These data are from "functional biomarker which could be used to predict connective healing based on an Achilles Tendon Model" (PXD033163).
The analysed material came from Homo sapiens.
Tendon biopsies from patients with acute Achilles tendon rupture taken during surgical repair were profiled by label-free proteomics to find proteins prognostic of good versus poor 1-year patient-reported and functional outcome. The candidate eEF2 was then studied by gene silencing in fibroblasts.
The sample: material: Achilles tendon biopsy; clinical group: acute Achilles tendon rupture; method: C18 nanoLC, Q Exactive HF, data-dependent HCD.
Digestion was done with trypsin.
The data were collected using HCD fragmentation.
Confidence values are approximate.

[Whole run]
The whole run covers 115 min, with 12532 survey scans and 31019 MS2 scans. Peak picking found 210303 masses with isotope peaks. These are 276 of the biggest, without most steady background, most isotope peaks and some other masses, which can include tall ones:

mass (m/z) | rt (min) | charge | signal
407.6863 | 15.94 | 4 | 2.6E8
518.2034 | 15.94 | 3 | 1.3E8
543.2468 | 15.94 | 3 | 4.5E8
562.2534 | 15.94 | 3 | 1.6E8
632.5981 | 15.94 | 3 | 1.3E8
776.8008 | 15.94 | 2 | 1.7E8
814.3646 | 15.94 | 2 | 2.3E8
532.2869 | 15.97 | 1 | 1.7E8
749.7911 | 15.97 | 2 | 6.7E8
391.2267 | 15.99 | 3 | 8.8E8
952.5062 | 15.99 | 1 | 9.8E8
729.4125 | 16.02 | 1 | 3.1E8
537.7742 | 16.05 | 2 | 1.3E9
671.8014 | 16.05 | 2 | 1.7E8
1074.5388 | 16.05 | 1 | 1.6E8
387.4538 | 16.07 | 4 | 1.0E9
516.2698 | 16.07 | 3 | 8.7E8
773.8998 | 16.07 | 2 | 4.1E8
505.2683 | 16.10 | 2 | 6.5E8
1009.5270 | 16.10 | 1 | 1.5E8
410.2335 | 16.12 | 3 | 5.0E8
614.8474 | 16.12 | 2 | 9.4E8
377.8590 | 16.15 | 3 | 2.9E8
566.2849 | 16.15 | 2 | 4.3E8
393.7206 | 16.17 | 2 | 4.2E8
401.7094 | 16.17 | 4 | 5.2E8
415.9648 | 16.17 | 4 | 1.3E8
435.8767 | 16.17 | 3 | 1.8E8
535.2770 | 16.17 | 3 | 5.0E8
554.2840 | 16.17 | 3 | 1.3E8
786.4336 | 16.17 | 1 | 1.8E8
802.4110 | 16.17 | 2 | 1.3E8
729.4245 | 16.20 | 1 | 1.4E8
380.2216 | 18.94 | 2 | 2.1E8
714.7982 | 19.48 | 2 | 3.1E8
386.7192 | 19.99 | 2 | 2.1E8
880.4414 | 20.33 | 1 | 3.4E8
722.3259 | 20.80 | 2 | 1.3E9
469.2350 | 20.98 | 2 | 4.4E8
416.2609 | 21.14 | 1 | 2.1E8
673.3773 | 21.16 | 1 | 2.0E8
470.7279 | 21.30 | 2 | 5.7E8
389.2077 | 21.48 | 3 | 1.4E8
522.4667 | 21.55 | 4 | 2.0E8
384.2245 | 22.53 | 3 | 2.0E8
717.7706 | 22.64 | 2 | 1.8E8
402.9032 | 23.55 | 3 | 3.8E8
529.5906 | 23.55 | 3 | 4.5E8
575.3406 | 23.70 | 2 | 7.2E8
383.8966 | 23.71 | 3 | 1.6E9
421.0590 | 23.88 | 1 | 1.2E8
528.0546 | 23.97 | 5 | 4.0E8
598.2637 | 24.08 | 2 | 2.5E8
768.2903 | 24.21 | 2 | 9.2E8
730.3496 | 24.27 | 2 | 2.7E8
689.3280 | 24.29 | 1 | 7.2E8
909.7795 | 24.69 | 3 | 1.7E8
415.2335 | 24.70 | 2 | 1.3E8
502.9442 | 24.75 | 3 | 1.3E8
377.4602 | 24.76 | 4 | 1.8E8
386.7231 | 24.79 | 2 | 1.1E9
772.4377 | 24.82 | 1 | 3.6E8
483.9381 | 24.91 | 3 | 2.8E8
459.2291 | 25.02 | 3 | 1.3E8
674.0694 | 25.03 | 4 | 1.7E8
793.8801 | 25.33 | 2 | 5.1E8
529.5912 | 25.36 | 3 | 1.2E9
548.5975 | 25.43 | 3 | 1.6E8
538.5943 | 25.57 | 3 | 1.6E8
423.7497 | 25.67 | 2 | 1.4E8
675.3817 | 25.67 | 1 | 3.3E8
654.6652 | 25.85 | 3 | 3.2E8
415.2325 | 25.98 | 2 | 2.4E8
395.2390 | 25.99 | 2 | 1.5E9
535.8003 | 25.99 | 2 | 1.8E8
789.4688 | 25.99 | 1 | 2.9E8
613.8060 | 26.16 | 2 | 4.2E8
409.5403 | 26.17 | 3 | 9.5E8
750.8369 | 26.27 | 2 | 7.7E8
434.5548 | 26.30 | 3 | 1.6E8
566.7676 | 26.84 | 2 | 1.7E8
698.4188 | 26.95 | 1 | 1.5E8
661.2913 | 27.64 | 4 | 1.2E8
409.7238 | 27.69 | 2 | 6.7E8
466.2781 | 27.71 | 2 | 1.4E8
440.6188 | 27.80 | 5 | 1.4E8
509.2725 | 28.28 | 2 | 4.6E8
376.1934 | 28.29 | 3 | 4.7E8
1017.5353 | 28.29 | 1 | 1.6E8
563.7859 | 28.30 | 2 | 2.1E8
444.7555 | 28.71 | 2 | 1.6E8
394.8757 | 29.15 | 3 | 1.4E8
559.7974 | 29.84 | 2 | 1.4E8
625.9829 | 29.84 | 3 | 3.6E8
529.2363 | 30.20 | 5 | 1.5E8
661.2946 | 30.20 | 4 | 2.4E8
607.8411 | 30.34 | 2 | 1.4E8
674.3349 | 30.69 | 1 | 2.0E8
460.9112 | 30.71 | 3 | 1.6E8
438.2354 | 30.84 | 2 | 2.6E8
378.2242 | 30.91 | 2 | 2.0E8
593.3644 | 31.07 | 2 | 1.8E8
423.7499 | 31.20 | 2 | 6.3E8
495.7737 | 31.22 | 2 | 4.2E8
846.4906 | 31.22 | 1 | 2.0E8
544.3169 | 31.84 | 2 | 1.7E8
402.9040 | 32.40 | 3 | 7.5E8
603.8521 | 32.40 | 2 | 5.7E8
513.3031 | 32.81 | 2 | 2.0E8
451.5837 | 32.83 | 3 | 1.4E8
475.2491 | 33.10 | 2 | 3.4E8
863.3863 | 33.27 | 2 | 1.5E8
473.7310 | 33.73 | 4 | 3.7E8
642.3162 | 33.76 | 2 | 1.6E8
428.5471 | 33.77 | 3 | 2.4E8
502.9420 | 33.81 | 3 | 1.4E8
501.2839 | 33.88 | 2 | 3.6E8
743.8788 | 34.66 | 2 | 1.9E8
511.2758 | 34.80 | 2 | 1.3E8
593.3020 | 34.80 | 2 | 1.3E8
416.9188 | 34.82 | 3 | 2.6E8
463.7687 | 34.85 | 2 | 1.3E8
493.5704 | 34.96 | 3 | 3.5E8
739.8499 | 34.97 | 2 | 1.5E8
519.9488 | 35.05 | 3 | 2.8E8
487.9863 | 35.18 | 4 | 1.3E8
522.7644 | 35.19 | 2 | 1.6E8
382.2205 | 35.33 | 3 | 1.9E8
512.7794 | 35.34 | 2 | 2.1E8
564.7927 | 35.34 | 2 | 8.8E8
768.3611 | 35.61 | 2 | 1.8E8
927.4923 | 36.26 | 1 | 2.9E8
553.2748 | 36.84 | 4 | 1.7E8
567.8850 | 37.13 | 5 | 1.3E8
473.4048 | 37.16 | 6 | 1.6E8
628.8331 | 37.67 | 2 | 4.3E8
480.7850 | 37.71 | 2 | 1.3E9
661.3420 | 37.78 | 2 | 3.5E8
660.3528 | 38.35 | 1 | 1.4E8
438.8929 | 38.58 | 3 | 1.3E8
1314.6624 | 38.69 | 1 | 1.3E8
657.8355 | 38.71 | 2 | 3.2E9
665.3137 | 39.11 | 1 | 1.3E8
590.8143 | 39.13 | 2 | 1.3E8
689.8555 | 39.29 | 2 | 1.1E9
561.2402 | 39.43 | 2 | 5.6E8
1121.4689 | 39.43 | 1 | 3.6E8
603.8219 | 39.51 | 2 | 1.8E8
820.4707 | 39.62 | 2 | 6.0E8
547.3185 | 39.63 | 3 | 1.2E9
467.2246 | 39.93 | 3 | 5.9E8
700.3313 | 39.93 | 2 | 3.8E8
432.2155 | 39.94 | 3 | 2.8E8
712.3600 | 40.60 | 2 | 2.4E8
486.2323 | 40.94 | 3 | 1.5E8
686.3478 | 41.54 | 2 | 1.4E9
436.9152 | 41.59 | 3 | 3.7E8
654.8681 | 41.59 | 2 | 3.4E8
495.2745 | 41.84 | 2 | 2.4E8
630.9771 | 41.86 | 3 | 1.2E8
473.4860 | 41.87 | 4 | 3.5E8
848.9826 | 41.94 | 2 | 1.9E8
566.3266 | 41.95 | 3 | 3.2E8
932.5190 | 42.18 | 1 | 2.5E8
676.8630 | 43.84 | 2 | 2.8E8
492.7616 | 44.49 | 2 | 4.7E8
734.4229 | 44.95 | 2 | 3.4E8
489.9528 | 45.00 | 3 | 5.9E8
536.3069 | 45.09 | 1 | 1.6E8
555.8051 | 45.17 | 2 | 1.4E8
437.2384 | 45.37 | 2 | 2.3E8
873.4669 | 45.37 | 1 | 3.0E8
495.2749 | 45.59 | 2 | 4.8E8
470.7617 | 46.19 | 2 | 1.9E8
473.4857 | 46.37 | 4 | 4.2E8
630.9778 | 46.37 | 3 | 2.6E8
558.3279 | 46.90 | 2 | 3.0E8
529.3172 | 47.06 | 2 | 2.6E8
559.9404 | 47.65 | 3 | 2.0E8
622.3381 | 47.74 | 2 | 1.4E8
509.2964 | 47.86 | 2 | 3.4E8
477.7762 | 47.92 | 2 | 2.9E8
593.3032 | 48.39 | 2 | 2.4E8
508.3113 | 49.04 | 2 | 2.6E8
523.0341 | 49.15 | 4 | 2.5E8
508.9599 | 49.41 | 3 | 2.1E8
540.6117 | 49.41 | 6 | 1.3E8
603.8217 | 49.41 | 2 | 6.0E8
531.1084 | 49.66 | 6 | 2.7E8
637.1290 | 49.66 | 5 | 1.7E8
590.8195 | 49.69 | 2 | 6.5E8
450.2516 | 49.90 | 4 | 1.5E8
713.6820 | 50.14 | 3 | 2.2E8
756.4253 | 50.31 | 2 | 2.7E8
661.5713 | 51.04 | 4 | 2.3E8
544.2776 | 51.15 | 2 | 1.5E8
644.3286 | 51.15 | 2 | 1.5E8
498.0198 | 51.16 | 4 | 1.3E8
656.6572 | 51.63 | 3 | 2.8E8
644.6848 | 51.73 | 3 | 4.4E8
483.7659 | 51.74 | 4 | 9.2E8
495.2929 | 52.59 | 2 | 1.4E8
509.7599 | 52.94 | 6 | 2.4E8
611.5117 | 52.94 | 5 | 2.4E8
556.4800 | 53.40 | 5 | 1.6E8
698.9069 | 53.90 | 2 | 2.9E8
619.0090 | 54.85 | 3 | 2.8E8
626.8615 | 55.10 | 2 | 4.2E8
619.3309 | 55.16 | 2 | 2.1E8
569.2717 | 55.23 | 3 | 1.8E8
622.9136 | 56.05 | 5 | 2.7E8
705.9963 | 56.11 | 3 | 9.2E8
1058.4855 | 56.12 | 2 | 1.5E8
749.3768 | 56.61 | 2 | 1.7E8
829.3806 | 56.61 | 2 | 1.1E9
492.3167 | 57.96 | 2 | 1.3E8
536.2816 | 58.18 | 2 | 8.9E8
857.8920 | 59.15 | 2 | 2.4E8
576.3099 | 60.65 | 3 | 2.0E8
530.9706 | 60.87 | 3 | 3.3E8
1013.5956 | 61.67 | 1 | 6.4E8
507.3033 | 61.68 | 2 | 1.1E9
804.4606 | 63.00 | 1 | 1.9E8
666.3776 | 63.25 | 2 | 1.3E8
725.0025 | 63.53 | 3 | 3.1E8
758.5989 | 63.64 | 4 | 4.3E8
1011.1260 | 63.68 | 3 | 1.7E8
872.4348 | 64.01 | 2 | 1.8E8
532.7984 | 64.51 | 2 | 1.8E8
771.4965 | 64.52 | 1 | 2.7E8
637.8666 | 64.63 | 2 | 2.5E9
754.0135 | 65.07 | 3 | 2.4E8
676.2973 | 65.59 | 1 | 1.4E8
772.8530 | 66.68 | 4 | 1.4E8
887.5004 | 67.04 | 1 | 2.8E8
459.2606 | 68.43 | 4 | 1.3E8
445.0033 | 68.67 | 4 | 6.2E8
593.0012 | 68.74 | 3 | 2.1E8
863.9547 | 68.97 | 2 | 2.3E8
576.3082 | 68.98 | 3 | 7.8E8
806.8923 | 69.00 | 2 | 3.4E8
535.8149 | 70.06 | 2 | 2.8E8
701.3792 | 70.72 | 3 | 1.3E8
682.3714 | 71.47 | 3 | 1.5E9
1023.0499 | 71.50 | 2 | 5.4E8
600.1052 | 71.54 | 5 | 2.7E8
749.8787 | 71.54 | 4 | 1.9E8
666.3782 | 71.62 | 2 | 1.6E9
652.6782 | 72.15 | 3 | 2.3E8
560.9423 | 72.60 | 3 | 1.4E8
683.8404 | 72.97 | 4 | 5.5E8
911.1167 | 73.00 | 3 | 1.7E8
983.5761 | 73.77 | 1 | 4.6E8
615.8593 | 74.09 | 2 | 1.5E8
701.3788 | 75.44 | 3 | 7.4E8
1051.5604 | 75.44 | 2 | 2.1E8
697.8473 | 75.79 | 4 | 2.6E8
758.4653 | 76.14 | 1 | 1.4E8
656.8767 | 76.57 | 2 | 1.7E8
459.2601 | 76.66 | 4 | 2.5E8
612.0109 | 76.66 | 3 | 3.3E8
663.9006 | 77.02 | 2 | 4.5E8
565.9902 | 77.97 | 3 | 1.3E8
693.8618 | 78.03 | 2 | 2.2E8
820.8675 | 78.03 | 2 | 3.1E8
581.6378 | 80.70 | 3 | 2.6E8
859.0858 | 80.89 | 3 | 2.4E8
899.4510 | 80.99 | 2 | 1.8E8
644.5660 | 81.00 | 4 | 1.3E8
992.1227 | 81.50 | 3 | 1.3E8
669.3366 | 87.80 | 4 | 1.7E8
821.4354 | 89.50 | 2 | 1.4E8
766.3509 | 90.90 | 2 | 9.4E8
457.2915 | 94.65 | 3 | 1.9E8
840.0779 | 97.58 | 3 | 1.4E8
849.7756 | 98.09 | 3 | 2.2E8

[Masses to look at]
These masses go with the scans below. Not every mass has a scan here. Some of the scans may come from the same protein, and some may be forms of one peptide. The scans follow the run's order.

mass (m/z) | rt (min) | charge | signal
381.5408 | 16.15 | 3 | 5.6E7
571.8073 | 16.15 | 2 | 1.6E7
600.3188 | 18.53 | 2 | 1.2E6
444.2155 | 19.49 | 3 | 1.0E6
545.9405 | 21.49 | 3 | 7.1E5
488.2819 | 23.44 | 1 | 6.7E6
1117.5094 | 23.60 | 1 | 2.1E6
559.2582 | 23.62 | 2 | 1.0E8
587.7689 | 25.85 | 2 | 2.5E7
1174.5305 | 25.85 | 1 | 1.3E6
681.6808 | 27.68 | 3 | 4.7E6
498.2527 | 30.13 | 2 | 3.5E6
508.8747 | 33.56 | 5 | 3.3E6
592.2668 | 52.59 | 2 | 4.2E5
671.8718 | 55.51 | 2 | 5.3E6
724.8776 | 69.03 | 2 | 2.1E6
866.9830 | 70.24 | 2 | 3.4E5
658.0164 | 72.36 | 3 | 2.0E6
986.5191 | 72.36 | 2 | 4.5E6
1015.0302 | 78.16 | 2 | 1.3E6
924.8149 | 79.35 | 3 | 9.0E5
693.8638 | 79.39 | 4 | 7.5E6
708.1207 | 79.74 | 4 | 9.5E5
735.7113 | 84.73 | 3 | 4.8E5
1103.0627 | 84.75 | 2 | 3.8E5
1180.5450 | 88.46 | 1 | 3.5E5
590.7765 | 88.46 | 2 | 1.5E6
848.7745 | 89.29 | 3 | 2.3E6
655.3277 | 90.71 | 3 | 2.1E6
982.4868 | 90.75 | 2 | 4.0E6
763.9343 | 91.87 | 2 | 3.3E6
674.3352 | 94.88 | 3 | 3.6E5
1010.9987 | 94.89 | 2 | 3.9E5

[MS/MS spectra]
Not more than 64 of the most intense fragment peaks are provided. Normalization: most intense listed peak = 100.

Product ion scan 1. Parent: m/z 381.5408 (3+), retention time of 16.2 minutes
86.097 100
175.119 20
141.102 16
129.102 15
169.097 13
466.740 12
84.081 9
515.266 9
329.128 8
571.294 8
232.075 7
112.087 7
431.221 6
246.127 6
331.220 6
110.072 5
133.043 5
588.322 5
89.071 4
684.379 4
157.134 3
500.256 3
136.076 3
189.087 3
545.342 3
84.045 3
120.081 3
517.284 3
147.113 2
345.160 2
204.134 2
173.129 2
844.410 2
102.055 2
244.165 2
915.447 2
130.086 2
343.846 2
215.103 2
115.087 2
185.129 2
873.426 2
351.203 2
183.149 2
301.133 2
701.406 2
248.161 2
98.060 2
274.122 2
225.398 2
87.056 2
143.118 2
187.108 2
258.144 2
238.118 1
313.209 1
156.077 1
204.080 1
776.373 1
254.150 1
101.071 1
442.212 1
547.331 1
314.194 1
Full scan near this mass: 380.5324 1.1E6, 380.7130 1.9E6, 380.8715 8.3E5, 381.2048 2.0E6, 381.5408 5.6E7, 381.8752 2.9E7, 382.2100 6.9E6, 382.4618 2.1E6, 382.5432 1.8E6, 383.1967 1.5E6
Possible peptides:
- IPAC[Carbamidomethyl]IAGERR, firm
From: Neutrophil defensin 3 (DEFA3, P59666) (or a close relative)
What each peak is: 175.119 y1, 331.220 y2, 517.284 y4, 588.322 y5, 701.406 y6, 351.203 y6++, 431.221 y7++, 466.740 y8++, 515.266 y9++, 343.846 y9+++, 442.212 b4, 313.209 y2-H2O, 314.194 y2-NH3, 500.256 y4-NH3, 571.294 y5-NH3, 684.379 y6-NH3, 844.410 y7-NH3, 915.447 y8-NH3, 183.149 a2, 141.102 PA-CO internal, 157.134 IA-CO internal, 169.097 PA internal, 185.129 IA internal, 204.080 AC[Carbamidomethyl]-CO internal, 232.075 AC[Carbamidomethyl] internal, 246.127 C[Carbamidomethyl]I-CO internal, 274.122 C[Carbamidomethyl]I internal, 329.128 PAC[Carbamidomethyl] internal, 345.160 AC[Carbamidomethyl]I internal, 84.045 immonium E-H2O, 86.097 immonium L/I, 102.055 immonium E, 112.087 immonium R-NH3, 133.043 immonium C(cam)

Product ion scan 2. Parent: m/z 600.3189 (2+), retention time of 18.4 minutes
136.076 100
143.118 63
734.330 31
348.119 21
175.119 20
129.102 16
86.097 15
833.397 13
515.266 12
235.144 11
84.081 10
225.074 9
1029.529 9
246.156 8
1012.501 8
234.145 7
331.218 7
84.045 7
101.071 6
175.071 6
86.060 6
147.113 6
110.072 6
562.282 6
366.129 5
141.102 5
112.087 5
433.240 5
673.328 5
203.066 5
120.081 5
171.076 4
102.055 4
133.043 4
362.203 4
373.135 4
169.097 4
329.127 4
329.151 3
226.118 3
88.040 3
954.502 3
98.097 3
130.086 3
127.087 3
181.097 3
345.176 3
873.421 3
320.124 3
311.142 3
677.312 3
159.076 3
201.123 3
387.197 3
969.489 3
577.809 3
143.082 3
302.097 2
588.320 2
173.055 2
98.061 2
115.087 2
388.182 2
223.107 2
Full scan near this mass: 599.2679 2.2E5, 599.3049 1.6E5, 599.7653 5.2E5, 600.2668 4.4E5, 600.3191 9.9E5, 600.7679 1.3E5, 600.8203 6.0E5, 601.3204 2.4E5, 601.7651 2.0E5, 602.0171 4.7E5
Possible peptides:
- [Carbamidomethyl]-IPAC[Carbamidomethyl]IAGERR, tentative
From: Neutrophil defensin 3 (DEFA3, P59666) (or a close relative), if the peptide is right
What each peak is: 175.119 y1, 331.218 y2, 588.320 y5, 1029.529 y9, 515.266 y9++, 1012.501 y9-NH3, 143.118 a1, 329.127 PAC[Carbamidomethyl] internal, 84.045 immonium E-H2O, 86.097 immonium L/I, 102.055 immonium E, 112.087 immonium R-NH3, 133.043 immonium C(cam)

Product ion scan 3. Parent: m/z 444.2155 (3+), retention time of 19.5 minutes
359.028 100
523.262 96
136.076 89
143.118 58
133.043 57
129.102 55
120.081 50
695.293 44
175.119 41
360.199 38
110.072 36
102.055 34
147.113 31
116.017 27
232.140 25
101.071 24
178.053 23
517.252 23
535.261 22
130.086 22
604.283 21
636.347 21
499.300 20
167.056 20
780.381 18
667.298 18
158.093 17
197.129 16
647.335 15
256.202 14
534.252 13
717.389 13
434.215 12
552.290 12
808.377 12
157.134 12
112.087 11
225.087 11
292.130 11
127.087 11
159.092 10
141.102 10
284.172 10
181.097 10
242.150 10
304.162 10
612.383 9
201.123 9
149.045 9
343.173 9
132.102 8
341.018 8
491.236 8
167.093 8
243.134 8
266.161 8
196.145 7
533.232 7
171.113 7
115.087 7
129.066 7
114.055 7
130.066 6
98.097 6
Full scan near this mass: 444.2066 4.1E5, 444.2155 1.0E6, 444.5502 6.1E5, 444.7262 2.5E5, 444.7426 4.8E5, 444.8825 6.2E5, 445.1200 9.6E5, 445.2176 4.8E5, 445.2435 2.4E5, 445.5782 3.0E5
Possible peptides:
- [Carbamidomethyl]-RYGTC[Carbamidomethyl]IYQGR, fair
From: Neutrophil defensin 3 (DEFA3, P59666) (or a close relative), if the peptide is right
What each peak is: 175.119 y1, 232.140 y2, 360.199 y3, 523.262 y4, 636.347 y5, 434.215 b3, 535.261 b4, 695.293 b5, 808.377 b6, 158.093 y1-NH3, 343.173 y3-NH3, 517.252 b4-H2O, 667.298 a5, 780.381 a6, 101.071 immonium Q, 112.087 immonium R-NH3, 133.043 immonium C(cam), 136.076 immonium Y

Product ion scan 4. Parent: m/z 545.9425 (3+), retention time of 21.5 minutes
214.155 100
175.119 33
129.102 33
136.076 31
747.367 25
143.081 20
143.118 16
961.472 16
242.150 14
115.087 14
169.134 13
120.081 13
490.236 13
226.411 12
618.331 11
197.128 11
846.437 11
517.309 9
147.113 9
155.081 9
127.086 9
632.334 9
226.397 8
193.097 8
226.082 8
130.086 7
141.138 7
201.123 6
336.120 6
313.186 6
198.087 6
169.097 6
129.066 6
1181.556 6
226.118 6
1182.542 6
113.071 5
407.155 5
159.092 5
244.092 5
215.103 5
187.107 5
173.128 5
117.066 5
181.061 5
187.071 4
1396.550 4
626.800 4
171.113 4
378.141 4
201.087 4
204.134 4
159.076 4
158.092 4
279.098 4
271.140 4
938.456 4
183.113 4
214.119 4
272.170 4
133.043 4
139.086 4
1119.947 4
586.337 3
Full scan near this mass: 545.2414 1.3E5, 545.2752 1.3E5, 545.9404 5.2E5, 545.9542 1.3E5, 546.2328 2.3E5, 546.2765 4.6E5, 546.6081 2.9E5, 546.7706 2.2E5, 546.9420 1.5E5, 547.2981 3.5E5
Possible peptides:
- [Carbamidomethyl]-ALAAAGYDVEKNNSR, good
From: Histone H1.2 (H1-2, P16403) (or a close relative)
What each peak is: 175.119 y1, 490.236 y4, 618.331 y5, 747.367 y6, 846.437 y7, 961.472 y8, 1181.556 y10, 626.800 y11++, 129.066 b1, 242.150 b2, 313.186 b3, 158.092 y1-NH3, 214.155 a2, 115.087 AA-CO internal, 143.081 AA internal, 187.107 DV-CO internal, 214.119 AAA internal, 215.103 DV internal, 271.140 AAAG internal, 279.098 YD internal, 336.120 GYD internal, 407.155 AGYD internal, 136.076 immonium Y

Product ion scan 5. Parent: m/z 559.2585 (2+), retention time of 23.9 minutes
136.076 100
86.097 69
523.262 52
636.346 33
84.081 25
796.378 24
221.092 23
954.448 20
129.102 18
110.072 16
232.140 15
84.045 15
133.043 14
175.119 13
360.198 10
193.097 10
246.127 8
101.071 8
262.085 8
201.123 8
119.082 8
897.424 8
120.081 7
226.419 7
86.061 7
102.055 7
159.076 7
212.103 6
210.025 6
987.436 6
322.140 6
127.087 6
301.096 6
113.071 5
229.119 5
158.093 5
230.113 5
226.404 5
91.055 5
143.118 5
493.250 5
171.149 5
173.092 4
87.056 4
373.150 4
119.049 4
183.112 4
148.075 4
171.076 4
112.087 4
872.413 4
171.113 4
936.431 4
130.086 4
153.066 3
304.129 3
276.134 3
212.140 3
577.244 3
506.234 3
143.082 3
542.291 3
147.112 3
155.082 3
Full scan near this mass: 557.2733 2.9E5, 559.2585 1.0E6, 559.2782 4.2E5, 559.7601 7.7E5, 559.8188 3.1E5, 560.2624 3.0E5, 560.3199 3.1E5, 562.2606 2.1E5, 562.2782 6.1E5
Possible peptides:
- YGTC[Carbamidomethyl]IYQGR, firm
From: Neutrophil defensin 3 (DEFA3, P59666) (or a close relative)
What each peak is: 175.119 y1, 232.140 y2, 360.198 y3, 523.262 y4, 636.346 y5, 796.378 y6, 897.424 y7, 954.448 y8, 221.092 b2, 322.140 b3, 158.093 y1-NH3, 506.234 y4-NH3, 936.431 y8-H2O, 304.129 b3-H2O, 577.244 b5-H2O, 193.097 a2, 159.076 GT internal, 262.085 TC[Carbamidomethyl] internal, 84.045 immonium Q-NH3, 86.097 immonium L/I, 101.071 immonium Q, 112.087 immonium R-NH3, 133.043 immonium C(cam), 136.076 immonium Y

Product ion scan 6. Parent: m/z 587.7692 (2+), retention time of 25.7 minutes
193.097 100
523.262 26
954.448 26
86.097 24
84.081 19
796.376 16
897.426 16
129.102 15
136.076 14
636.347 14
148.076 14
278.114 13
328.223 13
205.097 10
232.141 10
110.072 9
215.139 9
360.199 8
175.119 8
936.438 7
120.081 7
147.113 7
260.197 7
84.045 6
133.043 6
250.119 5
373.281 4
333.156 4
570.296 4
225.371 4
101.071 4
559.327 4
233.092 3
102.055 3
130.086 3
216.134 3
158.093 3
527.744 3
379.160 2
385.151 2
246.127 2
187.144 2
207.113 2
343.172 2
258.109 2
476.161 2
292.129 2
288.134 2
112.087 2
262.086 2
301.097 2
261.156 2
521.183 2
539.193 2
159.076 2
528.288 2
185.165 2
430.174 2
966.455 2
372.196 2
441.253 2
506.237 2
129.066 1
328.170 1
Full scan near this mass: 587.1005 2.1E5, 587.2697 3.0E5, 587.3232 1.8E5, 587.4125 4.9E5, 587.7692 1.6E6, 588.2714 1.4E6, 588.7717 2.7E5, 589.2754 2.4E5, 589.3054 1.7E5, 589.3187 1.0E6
Compared with scan 5, this peptide measures about 57.02 Da heavier. Shared peaks include scan 5's y1, y2, y3, y4, y5, y6, y7 and y8. Moved by the same mass: scan 5's b2 to 278.114, b3 to 379.160.
Possible peptides:
- [Carbamidomethyl]-YGTC[Carbamidomethyl]IYQGR, good
From: Neutrophil defensin 3 (DEFA3, P59666) (or a close relative)
What each peak is: 175.119 y1, 232.141 y2, 360.199 y3, 523.262 y4, 636.347 y5, 796.376 y6, 897.426 y7, 954.448 y8, 278.114 b2, 379.160 b3, 539.193 b4, 158.093 y1-NH3, 343.172 y3-NH3, 506.237 y4-NH3, 936.438 y8-H2O, 521.183 b4-H2O, 193.097 a1, 250.119 a2, 159.076 GT internal, 262.086 TC[Carbamidomethyl] internal, 292.129 YQ internal, 84.045 immonium Q-NH3, 86.097 immonium L/I, 101.071 immonium Q, 112.087 immonium R-NH3, 133.043 immonium C(cam), 136.076 immonium Y

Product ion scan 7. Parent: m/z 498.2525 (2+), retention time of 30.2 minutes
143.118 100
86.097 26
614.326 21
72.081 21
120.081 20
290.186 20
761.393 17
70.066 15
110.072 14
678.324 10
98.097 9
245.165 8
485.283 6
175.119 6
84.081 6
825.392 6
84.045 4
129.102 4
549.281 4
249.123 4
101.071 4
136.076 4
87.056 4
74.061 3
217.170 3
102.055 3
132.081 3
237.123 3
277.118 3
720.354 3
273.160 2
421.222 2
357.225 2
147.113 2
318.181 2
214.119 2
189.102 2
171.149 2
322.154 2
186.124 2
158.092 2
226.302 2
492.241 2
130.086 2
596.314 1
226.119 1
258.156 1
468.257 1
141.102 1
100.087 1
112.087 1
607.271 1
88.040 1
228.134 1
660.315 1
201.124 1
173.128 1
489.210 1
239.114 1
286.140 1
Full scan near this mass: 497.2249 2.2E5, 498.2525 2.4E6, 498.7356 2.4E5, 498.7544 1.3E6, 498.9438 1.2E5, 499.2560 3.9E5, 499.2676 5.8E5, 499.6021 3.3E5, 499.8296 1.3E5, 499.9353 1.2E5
Possible peptides:
- [Carbamidomethyl]-LFEQVM[Oxidation]R, fair
From: Myeloperoxidase (MPO, P05164), if the peptide is right
What each peak is: 175.119 y1, 322.154 y2, 421.222 y3, 549.281 y4, 678.324 y5, 825.392 y6, 318.181 b2, 158.092 y1-NH3, 258.156 y2-CH4SO, 357.225 y3-CH4SO, 485.283 y4-CH4SO, 614.326 y5-CH4SO, 660.315 y5-H2O, 761.393 y6-CH4SO, 143.118 a1, 290.186 a2, 228.134 QV internal, 249.123 FE-CO internal, 277.118 FE internal, 72.081 immonium V, 84.045 immonium E-H2O, 86.097 immonium L/I, 101.071 immonium Q, 102.055 immonium E, 112.087 immonium R-NH3, 120.081 immonium F

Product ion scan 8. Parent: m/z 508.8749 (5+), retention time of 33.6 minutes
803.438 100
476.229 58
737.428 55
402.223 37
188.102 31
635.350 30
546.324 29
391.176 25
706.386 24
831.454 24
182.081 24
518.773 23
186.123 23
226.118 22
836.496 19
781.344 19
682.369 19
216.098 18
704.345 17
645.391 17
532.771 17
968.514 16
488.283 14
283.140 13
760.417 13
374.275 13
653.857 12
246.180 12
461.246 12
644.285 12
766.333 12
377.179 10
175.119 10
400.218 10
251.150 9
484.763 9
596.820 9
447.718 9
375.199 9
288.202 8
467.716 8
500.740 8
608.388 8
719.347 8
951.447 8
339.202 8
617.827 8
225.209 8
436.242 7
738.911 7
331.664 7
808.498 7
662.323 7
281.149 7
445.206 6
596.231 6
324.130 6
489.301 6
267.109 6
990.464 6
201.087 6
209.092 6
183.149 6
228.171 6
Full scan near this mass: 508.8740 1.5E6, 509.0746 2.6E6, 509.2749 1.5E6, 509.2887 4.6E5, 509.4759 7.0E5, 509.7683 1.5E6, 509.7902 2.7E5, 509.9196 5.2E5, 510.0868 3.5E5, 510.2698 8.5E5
Possible peptides:
- [Carbamidomethyl]-KAEEEHLGILGPQLHADVGDKVK, fair
- K[Carbamidomethyl]AEEEHLGILGPQLHADVGDKVK, speculative
Positional isomers that this scan does not fully resolve.
From: Ceruloplasmin (CP, P00450)
What each peak is (first sequence): 246.180 y2, 374.275 y3, 489.301 y4, 546.324 y5, 645.391 y6, 760.417 y7, 831.454 y8, 968.514 y9, 484.763 y9++, 653.857 y12++, 436.242 y12+++, 682.369 y13++, 738.911 y14++, 186.123 b1, 644.285 b5, 781.344 b6, 391.176 b6++, 447.718 b7++, 951.447 b8, 476.229 b8++, 532.771 b9++, 617.827 b11++, 228.171 y2-H2O, 596.820 y11-NH3++, 467.716 b8-NH3++, 283.140 GPQ internal, 324.130 HAD internal, 339.202 PQL internal, 400.218 VGDK internal, 662.323 PQLHAD internal

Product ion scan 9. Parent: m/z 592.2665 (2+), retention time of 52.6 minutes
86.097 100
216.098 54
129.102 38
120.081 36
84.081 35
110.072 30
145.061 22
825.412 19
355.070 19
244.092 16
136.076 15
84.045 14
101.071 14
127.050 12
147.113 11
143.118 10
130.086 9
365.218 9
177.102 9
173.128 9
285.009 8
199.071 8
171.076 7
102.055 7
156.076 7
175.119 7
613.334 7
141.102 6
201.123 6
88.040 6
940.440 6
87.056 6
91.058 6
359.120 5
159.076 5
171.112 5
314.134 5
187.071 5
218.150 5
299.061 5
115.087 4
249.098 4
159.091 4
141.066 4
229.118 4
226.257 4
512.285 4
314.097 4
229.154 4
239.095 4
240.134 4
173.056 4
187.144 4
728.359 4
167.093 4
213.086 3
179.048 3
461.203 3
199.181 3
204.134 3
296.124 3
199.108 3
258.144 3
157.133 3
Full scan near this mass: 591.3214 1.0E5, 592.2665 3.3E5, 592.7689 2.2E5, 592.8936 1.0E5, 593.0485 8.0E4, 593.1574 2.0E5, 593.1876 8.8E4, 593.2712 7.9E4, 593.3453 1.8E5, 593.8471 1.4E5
Possible peptides:
- [Carbamidomethyl]-DADPDTFFAK, fair
- D[Carbamidomethyl]ADPDTFFAK, speculative
Positional isomers that this scan does not fully resolve.
From: Afamin (AFM, P43652)
What each peak is (first sequence): 147.113 y1, 218.150 y2, 365.218 y3, 512.285 y4, 613.334 y5, 728.359 y6, 825.412 y7, 940.440 y8, 173.056 b1, 244.092 b2, 359.120 b3, 129.102 y1-H2O, 130.086 y1-NH3, 201.123 y2-NH3, 145.061 a1, 216.098 a2, 296.124 PDT-H2O internal, 314.134 PDT internal, 461.203 PDTF internal, 84.081 immonium K-NH3, 88.040 immonium D, 120.081 immonium F

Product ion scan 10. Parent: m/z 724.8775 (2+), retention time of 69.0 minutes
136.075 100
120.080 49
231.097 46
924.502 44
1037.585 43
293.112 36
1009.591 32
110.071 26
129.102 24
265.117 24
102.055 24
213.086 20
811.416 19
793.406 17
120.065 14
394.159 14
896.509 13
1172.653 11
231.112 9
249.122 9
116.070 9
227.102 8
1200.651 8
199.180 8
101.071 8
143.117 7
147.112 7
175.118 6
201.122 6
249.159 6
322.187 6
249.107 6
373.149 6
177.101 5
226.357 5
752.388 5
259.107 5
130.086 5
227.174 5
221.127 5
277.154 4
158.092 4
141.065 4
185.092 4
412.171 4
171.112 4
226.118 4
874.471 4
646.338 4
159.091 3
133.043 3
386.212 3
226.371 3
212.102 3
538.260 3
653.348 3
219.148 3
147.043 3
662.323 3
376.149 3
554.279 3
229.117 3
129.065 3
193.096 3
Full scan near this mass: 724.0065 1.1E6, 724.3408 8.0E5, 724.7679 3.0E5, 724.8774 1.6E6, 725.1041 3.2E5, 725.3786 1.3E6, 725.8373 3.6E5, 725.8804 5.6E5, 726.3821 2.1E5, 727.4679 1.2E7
Possible peptides:
- RPWNVASLIYET, firm
From: Complement component C9 (C9, P02748)
What each peak is: 120.065 y1, 249.107 y2, 412.171 y3, 554.279 b4, 653.348 b5, 811.416 b7, 924.502 b8, 1037.585 b9, 1200.651 b10, 102.055 y1-H2O, 231.097 y2-H2O, 394.159 y3-H2O, 793.406 b7-H2O, 896.509 a8, 1009.591 a9, 1172.653 a10, 143.117 VA-CO internal, 171.112 VA internal, 199.180 LI-CO internal, 201.122 SL internal, 227.174 LI internal, 249.159 IY-CO internal, 265.117 YE-CO internal, 277.154 IY internal, 293.112 YE internal, 136.075 immonium Y, 159.091 immonium W

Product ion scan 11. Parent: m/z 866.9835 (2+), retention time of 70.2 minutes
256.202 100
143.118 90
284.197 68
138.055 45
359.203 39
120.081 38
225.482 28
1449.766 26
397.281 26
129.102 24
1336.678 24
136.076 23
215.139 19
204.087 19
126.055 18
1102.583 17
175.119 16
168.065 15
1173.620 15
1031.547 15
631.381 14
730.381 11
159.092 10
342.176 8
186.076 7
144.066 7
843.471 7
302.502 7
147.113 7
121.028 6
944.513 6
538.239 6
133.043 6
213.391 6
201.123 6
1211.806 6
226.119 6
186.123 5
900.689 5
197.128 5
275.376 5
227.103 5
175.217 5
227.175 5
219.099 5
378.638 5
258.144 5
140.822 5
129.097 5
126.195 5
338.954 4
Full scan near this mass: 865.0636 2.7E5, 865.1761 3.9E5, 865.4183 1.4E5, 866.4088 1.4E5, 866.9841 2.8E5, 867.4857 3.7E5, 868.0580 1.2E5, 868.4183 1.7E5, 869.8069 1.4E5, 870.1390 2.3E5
Possible peptides:
- [Carbamidomethyl]-LLIYAASTLQSGVPSR, fair
From: Immunoglobulin kappa variable 1-27 (IGKV1-27, A0A075B6S5) (or a close relative), if the peptide is right
What each peak is: 175.119 y1, 359.203 y3, 730.381 y7, 843.471 y8, 944.513 y9, 1031.547 y10, 1102.583 y11, 1173.620 y12, 1336.678 y13, 1449.766 y14, 284.197 b2, 397.281 b3, 631.381 b5, 342.176 y3-NH3, 143.118 a1, 256.202 a2, 197.128 VP internal, 215.139 TL internal, 227.175 LI internal, 136.076 immonium Y

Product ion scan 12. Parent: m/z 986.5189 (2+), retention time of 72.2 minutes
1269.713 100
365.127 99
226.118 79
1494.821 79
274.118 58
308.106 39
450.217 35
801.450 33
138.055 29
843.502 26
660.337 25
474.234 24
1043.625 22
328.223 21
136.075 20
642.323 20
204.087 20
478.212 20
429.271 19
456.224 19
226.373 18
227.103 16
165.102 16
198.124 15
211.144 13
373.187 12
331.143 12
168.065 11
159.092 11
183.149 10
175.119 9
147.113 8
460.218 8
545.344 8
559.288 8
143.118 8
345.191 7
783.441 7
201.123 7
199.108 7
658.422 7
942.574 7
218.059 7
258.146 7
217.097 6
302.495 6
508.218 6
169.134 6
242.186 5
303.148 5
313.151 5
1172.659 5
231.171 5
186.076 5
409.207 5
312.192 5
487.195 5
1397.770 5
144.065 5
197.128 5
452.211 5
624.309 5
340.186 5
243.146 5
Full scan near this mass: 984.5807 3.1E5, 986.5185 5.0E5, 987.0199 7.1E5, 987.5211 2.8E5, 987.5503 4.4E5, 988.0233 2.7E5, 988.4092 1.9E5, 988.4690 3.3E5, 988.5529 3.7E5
Possible peptides:
- FC[Carbamidomethyl]GLPQPETVGQLGTVLR, firm
From: Myeloperoxidase (MPO, P05164)
What each peak is: 175.119 y1, 545.344 y5, 658.422 y6, 843.502 y8, 942.574 y9, 1043.625 y10, 1172.659 y11, 1269.713 y12, 1397.770 y13, 1494.821 y14, 308.106 b2, 365.127 b3, 478.212 b4, 450.217 a4, 258.146 TVG internal, 331.143 C[Carbamidomethyl]GL internal, 452.211 PQPE internal

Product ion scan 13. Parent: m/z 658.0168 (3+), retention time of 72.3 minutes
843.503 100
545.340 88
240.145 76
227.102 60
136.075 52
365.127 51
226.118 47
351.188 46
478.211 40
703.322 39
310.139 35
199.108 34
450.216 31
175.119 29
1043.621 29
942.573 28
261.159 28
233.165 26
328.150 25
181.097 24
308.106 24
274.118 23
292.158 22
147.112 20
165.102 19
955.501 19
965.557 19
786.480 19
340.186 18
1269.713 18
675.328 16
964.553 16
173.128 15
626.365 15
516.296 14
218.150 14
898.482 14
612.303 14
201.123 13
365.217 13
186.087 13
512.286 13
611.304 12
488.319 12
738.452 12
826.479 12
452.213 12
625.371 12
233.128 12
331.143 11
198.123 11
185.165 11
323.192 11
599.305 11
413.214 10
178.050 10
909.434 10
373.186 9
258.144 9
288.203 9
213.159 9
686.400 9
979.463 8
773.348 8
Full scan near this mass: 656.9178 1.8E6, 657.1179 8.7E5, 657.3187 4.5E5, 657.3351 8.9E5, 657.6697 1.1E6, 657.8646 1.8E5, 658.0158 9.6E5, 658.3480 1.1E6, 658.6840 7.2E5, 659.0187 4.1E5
The same neutral mass as scan 12, at another charge and at about the same time. The peaks in common include that scan's b3, b4, y1, y5, y8, y9, y10 and y12.
Possible peptides:
- FC[Carbamidomethyl]GLPQPETVGQLGTVLR, firm
From: Myeloperoxidase (MPO, P05164)
What each peak is: 175.119 y1, 288.203 y2, 488.319 y4, 545.340 y5, 786.480 y7, 843.503 y8, 942.573 y9, 1043.621 y10, 1269.713 y12, 308.106 b2, 365.127 b3, 478.211 b4, 703.322 b6, 826.479 y8-NH3, 450.216 a4, 675.328 a6, 258.144 TVG internal, 310.139 PET-H2O internal, 328.150 PET internal, 331.143 C[Carbamidomethyl]GL internal, 452.213 PQPE internal

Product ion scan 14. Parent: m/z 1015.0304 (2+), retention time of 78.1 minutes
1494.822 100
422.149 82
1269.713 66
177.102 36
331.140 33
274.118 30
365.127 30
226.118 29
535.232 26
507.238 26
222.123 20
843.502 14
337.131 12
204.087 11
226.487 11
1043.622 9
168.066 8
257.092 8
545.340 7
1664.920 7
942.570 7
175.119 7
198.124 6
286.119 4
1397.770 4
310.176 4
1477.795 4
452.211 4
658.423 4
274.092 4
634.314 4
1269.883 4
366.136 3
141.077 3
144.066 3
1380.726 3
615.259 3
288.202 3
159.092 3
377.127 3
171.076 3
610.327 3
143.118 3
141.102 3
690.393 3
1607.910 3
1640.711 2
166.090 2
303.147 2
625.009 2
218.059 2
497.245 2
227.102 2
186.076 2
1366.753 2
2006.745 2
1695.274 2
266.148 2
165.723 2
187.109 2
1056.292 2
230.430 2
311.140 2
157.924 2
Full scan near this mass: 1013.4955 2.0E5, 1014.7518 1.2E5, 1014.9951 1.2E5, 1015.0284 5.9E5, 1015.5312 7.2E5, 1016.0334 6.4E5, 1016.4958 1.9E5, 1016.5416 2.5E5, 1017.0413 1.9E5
Against scan 13, the neutral mass is about 57.02 Da heavier. The peaks in common include scan 13's y1, y2, y5, y8, y9, y10 and y12. Moved by the same mass: that scan's b2 to 365.127, b3 to 422.149, b4 to 535.232.
Possible peptides:
- [Carbamidomethyl]-FC[Carbamidomethyl]GLPQPETVGQLGTVLR, good
From: Myeloperoxidase (MPO, P05164)
What each peak is: 175.119 y1, 288.202 y2, 545.340 y5, 658.423 y6, 843.502 y8, 942.570 y9, 1043.622 y10, 1269.713 y12, 1397.770 y13, 1494.822 y14, 1607.910 y15, 1664.920 y16, 365.127 b2, 422.149 b3, 535.232 b4, 1477.795 y14-NH3, 177.102 a1, 337.131 a2, 507.238 a4, 198.124 PQ-CO internal, 218.059 C[Carbamidomethyl]G internal, 226.118 PQ internal, 227.102 PE internal, 331.140 C[Carbamidomethyl]GL internal, 452.211 PQPE internal

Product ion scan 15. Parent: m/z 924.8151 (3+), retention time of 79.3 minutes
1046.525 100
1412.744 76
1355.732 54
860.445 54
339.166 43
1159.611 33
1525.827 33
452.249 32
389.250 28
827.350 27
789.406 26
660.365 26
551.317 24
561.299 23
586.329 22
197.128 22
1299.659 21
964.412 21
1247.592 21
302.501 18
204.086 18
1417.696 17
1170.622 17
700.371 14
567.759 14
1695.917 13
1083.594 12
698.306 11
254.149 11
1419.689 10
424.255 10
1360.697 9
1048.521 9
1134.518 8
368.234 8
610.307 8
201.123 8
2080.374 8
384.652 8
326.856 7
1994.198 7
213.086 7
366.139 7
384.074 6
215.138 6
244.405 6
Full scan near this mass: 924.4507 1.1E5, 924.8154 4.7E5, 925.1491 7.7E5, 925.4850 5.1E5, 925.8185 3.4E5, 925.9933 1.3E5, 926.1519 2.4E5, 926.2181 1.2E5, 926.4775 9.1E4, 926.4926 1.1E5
Possible peptides:
- ERGPEEEHLGILGPVIWAEVGDTIR, firm
From: Ceruloplasmin (CP, P00450)
What each peak is: 389.250 y3, 561.299 y5, 660.365 y6, 789.406 y7, 860.445 y8, 1046.525 y9, 1159.611 y10, 1355.732 y12, 1412.744 y13, 1525.827 y14, 1695.917 y16, 698.306 b6, 827.350 b7, 964.412 b8, 1134.518 b10, 567.759 b10++, 1247.592 b11, 1360.697 b12, 1417.696 b13, 1299.659 b24++, 1048.521 b19-NH3++, 197.128 PV internal, 215.138 TI internal, 254.149 GPV internal

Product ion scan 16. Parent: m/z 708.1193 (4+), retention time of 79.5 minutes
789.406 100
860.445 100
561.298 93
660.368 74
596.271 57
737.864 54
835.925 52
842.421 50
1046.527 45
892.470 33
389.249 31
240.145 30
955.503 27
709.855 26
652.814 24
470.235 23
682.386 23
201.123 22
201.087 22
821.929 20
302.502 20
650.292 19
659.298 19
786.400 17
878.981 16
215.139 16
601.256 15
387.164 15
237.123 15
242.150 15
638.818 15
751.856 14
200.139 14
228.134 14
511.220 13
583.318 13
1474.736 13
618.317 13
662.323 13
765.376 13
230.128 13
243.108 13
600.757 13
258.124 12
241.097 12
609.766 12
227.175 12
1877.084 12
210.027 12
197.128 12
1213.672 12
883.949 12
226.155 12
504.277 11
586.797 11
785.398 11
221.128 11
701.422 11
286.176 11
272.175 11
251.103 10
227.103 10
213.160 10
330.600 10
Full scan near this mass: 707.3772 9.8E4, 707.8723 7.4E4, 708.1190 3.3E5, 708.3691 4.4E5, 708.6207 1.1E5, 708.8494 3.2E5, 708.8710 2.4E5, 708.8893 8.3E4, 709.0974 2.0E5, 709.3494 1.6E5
Possible peptides:
- ERGPEEEH[Carbamidomethyl]LGILGPVIWAEVGDTIR, speculative
- ERGPEEE[Carbamidomethyl]HLGILGPVIWAEVGDTIR, speculative
- E[Carbamidomethyl]RGPEEEHLGILGPVIWAEVGDTIR, speculative
- ERGPEE[Carbamidomethyl]EHLGILGPVIWAEVGDTIR, speculative
Positional isomers that this scan does not fully resolve.
From: Ceruloplasmin (CP, P00450), if the peptide is right
What each peak is (first sequence): 389.249 y3, 504.277 y4, 561.298 y5, 660.368 y6, 789.406 y7, 860.445 y8, 1046.527 y9, 511.220 b8++, 596.271 b10++, 652.814 b11++, 1474.736 b13, 737.864 b13++, 786.400 b14++, 835.925 b15++, 892.470 b16++, 883.949 b16-NH3++, 197.128 PV internal, 201.087 AE internal, 213.160 VI internal, 215.139 TI internal, 227.103 PE internal, 227.175 IL internal, 230.128 WA-CO internal, 258.124 WA internal, 387.164 WAE internal

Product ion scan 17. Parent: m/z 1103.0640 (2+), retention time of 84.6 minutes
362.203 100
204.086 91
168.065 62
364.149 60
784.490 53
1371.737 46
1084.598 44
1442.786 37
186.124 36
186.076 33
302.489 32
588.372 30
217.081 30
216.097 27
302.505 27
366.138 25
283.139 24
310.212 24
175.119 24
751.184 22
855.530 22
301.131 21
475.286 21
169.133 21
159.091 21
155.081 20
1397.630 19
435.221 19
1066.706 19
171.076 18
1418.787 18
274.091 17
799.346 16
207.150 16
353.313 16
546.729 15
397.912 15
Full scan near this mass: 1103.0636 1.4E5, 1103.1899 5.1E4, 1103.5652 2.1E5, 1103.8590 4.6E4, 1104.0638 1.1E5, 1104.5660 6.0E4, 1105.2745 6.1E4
Possible peptides:
- TDFVNWASSINDAPVLISQK, firm
From: Complement component C9 (C9, P02748)
What each peak is: 362.203 y3, 475.286 y4, 588.372 y5, 784.490 y7, 855.530 y8, 1084.598 y10, 1371.737 y13, 1442.786 y14, 217.081 b2, 364.149 b3, 216.097 SQ internal, 301.131 NW internal, 310.212 PVL internal, 159.091 immonium W

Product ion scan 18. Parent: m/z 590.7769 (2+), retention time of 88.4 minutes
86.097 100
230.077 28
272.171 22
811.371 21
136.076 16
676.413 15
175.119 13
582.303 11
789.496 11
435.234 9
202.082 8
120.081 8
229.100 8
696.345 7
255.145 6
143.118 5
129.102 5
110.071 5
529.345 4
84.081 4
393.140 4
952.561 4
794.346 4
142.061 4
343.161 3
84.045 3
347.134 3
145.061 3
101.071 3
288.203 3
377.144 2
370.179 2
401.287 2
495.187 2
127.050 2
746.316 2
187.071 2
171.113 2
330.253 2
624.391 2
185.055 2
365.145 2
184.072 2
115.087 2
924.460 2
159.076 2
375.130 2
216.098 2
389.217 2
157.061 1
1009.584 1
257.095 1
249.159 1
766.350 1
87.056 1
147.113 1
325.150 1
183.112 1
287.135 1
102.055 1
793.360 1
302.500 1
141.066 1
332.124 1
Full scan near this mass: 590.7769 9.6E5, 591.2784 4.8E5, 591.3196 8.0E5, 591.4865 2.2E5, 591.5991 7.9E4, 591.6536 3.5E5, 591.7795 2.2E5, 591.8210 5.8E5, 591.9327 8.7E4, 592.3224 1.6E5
Possible peptides:
- GSPEMPFYPR, firm
From: PR domain zinc finger protein 1 (PRDM1, O75626)
What each peak is: 175.119 y1, 272.171 y2, 435.234 y3, 582.303 y4, 145.061 b2, 746.316 b7, 255.145 y2-NH3, 127.050 b2-H2O, 84.045 immonium E-H2O, 102.055 immonium E, 120.081 immonium F, 136.076 immonium Y

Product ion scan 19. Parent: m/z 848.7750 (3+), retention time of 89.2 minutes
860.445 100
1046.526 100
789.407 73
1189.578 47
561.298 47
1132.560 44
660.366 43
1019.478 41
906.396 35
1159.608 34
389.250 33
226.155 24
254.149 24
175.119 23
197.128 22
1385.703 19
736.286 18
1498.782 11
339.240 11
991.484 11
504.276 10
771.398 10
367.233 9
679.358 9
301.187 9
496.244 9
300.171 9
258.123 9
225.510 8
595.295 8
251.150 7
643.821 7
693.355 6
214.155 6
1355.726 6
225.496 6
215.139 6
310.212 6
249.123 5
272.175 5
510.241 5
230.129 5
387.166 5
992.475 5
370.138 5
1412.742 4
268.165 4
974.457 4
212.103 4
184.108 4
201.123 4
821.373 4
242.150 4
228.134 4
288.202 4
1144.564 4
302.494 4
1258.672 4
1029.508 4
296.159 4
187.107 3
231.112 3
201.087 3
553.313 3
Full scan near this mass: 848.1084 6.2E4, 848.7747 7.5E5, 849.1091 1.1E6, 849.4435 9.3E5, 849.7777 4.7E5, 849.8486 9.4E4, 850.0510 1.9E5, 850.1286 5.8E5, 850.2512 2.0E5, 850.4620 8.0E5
Compared with scan 15, the neutral mass is about 228.12 Da lighter. Recurring here: that scan's y5, y6, y7, y8, y9, y10, y12 and y13. Moved by the same mass: that scan's b8 to 736.286 (b6 here), b10 to 906.396 (b8 here), b11 to 1019.478 (b9 here), b12 to 1132.560 (b10 here), b13 to 1189.578 (b11 here).
Possible peptides:
- [Carbamidomethyl]-GPEEEHLGILGPVIWAEVGDTIR, tentative
From: Ceruloplasmin (CP, P00450), if the peptide is right
What each peak is: 175.119 y1, 288.202 y2, 389.250 y3, 504.276 y4, 561.298 y5, 660.366 y6, 789.407 y7, 860.445 y8, 1046.526 y9, 1159.608 y10, 1258.672 y11, 1355.726 y12, 1412.742 y13, 212.103 b2, 736.286 b6, 906.396 b8, 1019.478 b9, 510.241 b9++, 1132.560 b10, 1189.578 b11, 595.295 b11++, 643.821 b12++, 1385.703 b13, 693.355 b13++, 1498.782 b14, 771.398 y7-H2O, 184.108 a2, 991.484 a9, 197.128 PV internal, 201.087 AE internal, 215.139 TI internal, 230.129 WA-CO internal, 251.150 HL internal, 254.149 GPV internal, 258.123 WA internal, 268.165 LGP internal, 272.175 IW-CO internal, 300.171 IW internal, 310.212 PVI internal, 367.233 LGPV internal, 387.166 WAE internal

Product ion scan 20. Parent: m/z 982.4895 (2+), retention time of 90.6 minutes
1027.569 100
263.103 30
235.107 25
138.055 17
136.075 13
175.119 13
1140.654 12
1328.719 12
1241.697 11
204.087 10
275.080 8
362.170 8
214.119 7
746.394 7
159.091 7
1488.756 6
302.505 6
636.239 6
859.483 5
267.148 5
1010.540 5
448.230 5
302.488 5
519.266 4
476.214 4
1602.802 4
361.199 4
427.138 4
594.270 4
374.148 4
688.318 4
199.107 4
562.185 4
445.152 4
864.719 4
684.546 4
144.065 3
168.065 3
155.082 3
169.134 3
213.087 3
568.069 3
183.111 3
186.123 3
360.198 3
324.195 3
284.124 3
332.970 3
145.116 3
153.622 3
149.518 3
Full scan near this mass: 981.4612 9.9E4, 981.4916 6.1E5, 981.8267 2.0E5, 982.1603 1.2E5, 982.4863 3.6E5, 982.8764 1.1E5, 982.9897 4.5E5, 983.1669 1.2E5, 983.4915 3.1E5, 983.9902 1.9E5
Possible peptides:
- DFVNC[Carbamidomethyl]STLPALNLASWR, firm
From: Myeloperoxidase (MPO, P05164)
What each peak is: 175.119 y1, 361.199 y2, 448.230 y3, 519.266 y4, 746.394 y6, 859.483 y7, 1027.569 y9, 1140.654 y10, 1241.697 y11, 1328.719 y12, 1488.756 y13, 1602.802 y14, 263.103 b2, 362.170 b3, 476.214 b4, 636.239 b5, 1010.540 y9-NH3, 235.107 a2, 186.123 VN-CO internal, 214.119 VN internal, 275.080 NC[Carbamidomethyl] internal, 374.148 VNC[Carbamidomethyl] internal, 159.091 immonium W

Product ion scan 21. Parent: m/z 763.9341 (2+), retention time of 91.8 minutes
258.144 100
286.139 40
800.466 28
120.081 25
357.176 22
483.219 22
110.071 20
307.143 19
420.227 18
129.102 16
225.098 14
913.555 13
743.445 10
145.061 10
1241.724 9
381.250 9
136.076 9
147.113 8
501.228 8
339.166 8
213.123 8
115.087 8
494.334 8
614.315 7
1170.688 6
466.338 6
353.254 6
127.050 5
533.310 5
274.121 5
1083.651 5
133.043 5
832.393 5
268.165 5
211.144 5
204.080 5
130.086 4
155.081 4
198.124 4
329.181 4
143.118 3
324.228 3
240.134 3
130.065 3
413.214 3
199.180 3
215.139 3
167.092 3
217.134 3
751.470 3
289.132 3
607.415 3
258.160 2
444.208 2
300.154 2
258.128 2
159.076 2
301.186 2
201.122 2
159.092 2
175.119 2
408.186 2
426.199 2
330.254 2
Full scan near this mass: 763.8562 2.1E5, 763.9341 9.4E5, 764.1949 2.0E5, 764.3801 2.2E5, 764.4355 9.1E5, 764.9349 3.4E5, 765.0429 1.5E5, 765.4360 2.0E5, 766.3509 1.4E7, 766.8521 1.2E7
Possible peptides:
- [Carbamidomethyl]-DIASGLIGPLIIC[Carbamidomethyl]K, fair
From: Ceruloplasmin (CP, P00450), if the peptide is right
What each peak is: 147.113 y1, 307.143 y2, 420.227 y3, 533.310 y4, 743.445 y6, 800.466 y7, 913.555 y8, 1083.651 y10, 1170.688 y11, 1241.724 y12, 286.139 b2, 357.176 b3, 444.208 b4, 501.228 b5, 614.315 b6, 129.102 y1-H2O, 130.086 y1-NH3, 289.132 y2-H2O, 339.166 b3-H2O, 426.199 b4-H2O, 483.219 b5-H2O, 145.061 a1, 258.144 a2, 329.181 a3, 155.081 GP internal, 159.076 AS internal, 211.144 PL internal, 268.165 IGP internal, 274.121 IC[Carbamidomethyl] internal, 324.228 PLI internal, 381.250 LIGP internal, 133.043 immonium C(cam)

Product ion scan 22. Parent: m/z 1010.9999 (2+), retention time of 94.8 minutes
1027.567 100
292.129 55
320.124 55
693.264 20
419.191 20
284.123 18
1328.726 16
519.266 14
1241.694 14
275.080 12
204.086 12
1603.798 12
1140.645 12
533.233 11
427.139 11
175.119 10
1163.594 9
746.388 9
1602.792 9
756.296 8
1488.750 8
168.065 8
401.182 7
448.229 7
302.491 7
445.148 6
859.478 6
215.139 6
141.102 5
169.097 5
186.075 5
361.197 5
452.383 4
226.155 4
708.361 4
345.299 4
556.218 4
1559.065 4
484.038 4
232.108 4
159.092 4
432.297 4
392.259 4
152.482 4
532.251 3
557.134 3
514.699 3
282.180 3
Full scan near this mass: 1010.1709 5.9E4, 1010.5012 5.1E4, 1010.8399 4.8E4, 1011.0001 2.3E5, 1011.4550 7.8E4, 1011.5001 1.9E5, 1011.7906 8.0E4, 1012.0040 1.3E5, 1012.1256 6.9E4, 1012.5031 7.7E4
Against scan 20, the neutral mass is about 57.02 Da heavier. Recurring here: that scan's y6, y7, y9, y10, y11, y12, y13 and y14. Moved by the same mass: that scan's b2 to 320.124, b3 to 419.191, b4 to 533.233, b5 to 693.264.
Possible peptides:
- [Carbamidomethyl]-DFVNC[Carbamidomethyl]STLPALNLASWR, fair
From: Myeloperoxidase (MPO, P05164), if the peptide is right
What each peak is: 175.119 y1, 361.197 y2, 448.229 y3, 519.266 y4, 746.388 y6, 859.478 y7, 1027.567 y9, 1140.645 y10, 1241.694 y11, 1328.726 y12, 1488.750 y13, 1602.792 y14, 320.124 b2, 419.191 b3, 533.233 b4, 693.264 b5, 401.182 b3-H2O, 292.129 a2, 141.102 PA-CO internal, 169.097 PA internal, 215.139 TL internal, 275.080 NC[Carbamidomethyl] internal, 282.180 LPA internal, 159.092 immonium W, 1603.798 y14 M+1

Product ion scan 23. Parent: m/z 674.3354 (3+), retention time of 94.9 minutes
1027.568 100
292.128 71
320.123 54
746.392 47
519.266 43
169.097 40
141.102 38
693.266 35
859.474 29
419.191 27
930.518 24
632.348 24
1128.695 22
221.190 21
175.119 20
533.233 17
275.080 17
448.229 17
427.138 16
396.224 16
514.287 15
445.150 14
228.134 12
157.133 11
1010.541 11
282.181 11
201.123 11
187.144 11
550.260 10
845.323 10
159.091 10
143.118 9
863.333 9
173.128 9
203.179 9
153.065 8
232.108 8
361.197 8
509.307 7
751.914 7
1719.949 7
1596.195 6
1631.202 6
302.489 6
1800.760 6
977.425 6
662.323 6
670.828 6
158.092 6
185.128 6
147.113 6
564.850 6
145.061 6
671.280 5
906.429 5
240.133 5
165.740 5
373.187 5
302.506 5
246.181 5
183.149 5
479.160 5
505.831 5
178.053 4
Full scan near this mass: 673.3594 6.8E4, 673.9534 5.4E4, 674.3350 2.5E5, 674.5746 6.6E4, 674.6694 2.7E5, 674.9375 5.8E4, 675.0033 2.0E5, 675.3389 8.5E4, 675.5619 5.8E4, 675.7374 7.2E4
Against scan 20, this peptide measures about 57.02 Da heavier. The peaks in common include that scan's y1, y2, y3, y4, y6, y7 and y9. Moved by the same mass: scan 20's b2 to 320.123, b3 to 419.191, b4 to 533.233, b5 to 693.266.
Possible peptides:
- [Carbamidomethyl]-DFVNC[Carbamidomethyl]STLPALNLASWR, fair
From: Myeloperoxidase (MPO, P05164), if the peptide is right
What each peak is: 175.119 y1, 361.197 y2, 448.229 y3, 519.266 y4, 632.348 y5, 746.392 y6, 859.474 y7, 930.518 y8, 1027.568 y9, 514.287 y9++, 320.123 b2, 419.191 b3, 533.233 b4, 693.266 b5, 158.092 y1-NH3, 1010.541 y9-NH3, 863.333 b7-H2O, 145.061 a1, 292.128 a2, 141.102 PA-CO internal, 157.133 AL-CO internal, 169.097 PA internal, 185.128 AL internal, 228.134 LN internal, 275.080 NC[Carbamidomethyl] internal, 282.181 LPA internal, 396.224 PALN internal, 509.307 PALNL internal, 159.091 immonium W

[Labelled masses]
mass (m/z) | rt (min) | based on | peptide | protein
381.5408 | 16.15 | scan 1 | IPAC[Carbamidomethyl]IAGERR | DEFA3 (or a close relative)
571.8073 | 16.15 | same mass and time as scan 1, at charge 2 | IPAC[Carbamidomethyl]IAGERR | DEFA3 (or a close relative)
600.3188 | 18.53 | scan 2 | [Carbamidomethyl]-IPAC[Carbamidomethyl]IAGERR (only a guess) | DEFA3 (or a close relative), if the peptide is right
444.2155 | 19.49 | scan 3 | [Carbamidomethyl]-RYGTC[Carbamidomethyl]IYQGR (uncertain) | DEFA3 (or a close relative), if the peptide is right
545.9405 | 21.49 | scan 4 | [Carbamidomethyl]-ALAAAGYDVEKNNSR | H1-2 (or a close relative)
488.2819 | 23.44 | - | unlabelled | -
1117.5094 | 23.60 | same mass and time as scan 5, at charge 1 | YGTC[Carbamidomethyl]IYQGR | DEFA3 (or a close relative)
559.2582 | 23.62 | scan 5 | YGTC[Carbamidomethyl]IYQGR | DEFA3 (or a close relative)
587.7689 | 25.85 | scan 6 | [Carbamidomethyl]-YGTC[Carbamidomethyl]IYQGR | DEFA3 (or a close relative)
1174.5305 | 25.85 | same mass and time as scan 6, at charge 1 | [Carbamidomethyl]-YGTC[Carbamidomethyl]IYQGR | DEFA3 (or a close relative)
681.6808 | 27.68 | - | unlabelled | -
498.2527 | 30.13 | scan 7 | [Carbamidomethyl]-LFEQVM[Oxidation]R (uncertain) | MPO, if the peptide is right
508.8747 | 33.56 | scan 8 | [Carbamidomethyl]-KAEEEHLGILGPQLHADVGDKVK (site uncertain) | CP
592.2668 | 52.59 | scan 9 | [Carbamidomethyl]-DADPDTFFAK (site uncertain) | AFM
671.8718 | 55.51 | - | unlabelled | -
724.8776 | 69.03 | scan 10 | RPWNVASLIYET | C9
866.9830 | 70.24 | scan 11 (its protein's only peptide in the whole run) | [Carbamidomethyl]-LLIYAASTLQSGVPSR (uncertain) | IGKV1-27 (or a close relative), if the peptide is right (rests on one peptide)
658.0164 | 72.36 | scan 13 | FC[Carbamidomethyl]GLPQPETVGQLGTVLR | MPO
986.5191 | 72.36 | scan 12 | FC[Carbamidomethyl]GLPQPETVGQLGTVLR | MPO
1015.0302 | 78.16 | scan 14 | [Carbamidomethyl]-FC[Carbamidomethyl]GLPQPETVGQLGTVLR | MPO
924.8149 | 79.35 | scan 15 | ERGPEEEHLGILGPVIWAEVGDTIR | CP
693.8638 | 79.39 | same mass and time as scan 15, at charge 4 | ERGPEEEHLGILGPVIWAEVGDTIR | CP
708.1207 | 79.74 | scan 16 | ERGPEEEH[Carbamidomethyl]LGILGPVIWAEVGDTIR (only a guess) | CP, if the peptide is right
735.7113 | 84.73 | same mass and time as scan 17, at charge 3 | TDFVNWASSINDAPVLISQK | C9
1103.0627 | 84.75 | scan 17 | TDFVNWASSINDAPVLISQK | C9
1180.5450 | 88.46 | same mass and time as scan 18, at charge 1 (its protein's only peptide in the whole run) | GSPEMPFYPR | PRDM1 (rests on one peptide)
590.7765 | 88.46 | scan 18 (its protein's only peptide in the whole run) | GSPEMPFYPR | PRDM1 (rests on one peptide)
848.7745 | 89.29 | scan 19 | [Carbamidomethyl]-GPEEEHLGILGPVIWAEVGDTIR (uncertain) | CP, if the peptide is right
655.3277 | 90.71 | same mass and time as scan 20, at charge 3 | DFVNC[Carbamidomethyl]STLPALNLASWR | MPO
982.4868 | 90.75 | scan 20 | DFVNC[Carbamidomethyl]STLPALNLASWR | MPO
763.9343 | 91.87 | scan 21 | [Carbamidomethyl]-DIASGLIGPLIIC[Carbamidomethyl]K (uncertain) | CP, if the peptide is right
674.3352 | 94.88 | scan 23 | [Carbamidomethyl]-DFVNC[Carbamidomethyl]STLPALNLASWR (uncertain) | MPO, if the peptide is right
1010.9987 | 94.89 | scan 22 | [Carbamidomethyl]-DFVNC[Carbamidomethyl]STLPALNLASWR (uncertain) | MPO, if the peptide is right

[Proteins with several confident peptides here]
- Scans 1, 5 and 6: 2 peptides of Neutrophil defensin 3 (DEFA3, P59666). These scans cover residues 70-88 of its 94 residues. Each could also come from a close relative. Scans 2 and 3 may belong here too.
- Scans 8 and 15: 2 peptides of Ceruloplasmin (CP, P00450). These scans cover residues 438-462 and 799-821 of its 1065 residues. Scans 16, 19 and 21 may belong here too.
- Scans 10 and 17: 2 peptides of Complement component C9 (C9, P02748). These scans cover residues 195-206 and 453-472 of its 559 residues.
- Scans 12, 13, 14 and 20: 2 peptides of Myeloperoxidase (MPO, P05164). These scans cover residues 605-622 and 726-742 of its 745 residues. Scans 7, 22 and 23 may belong here too.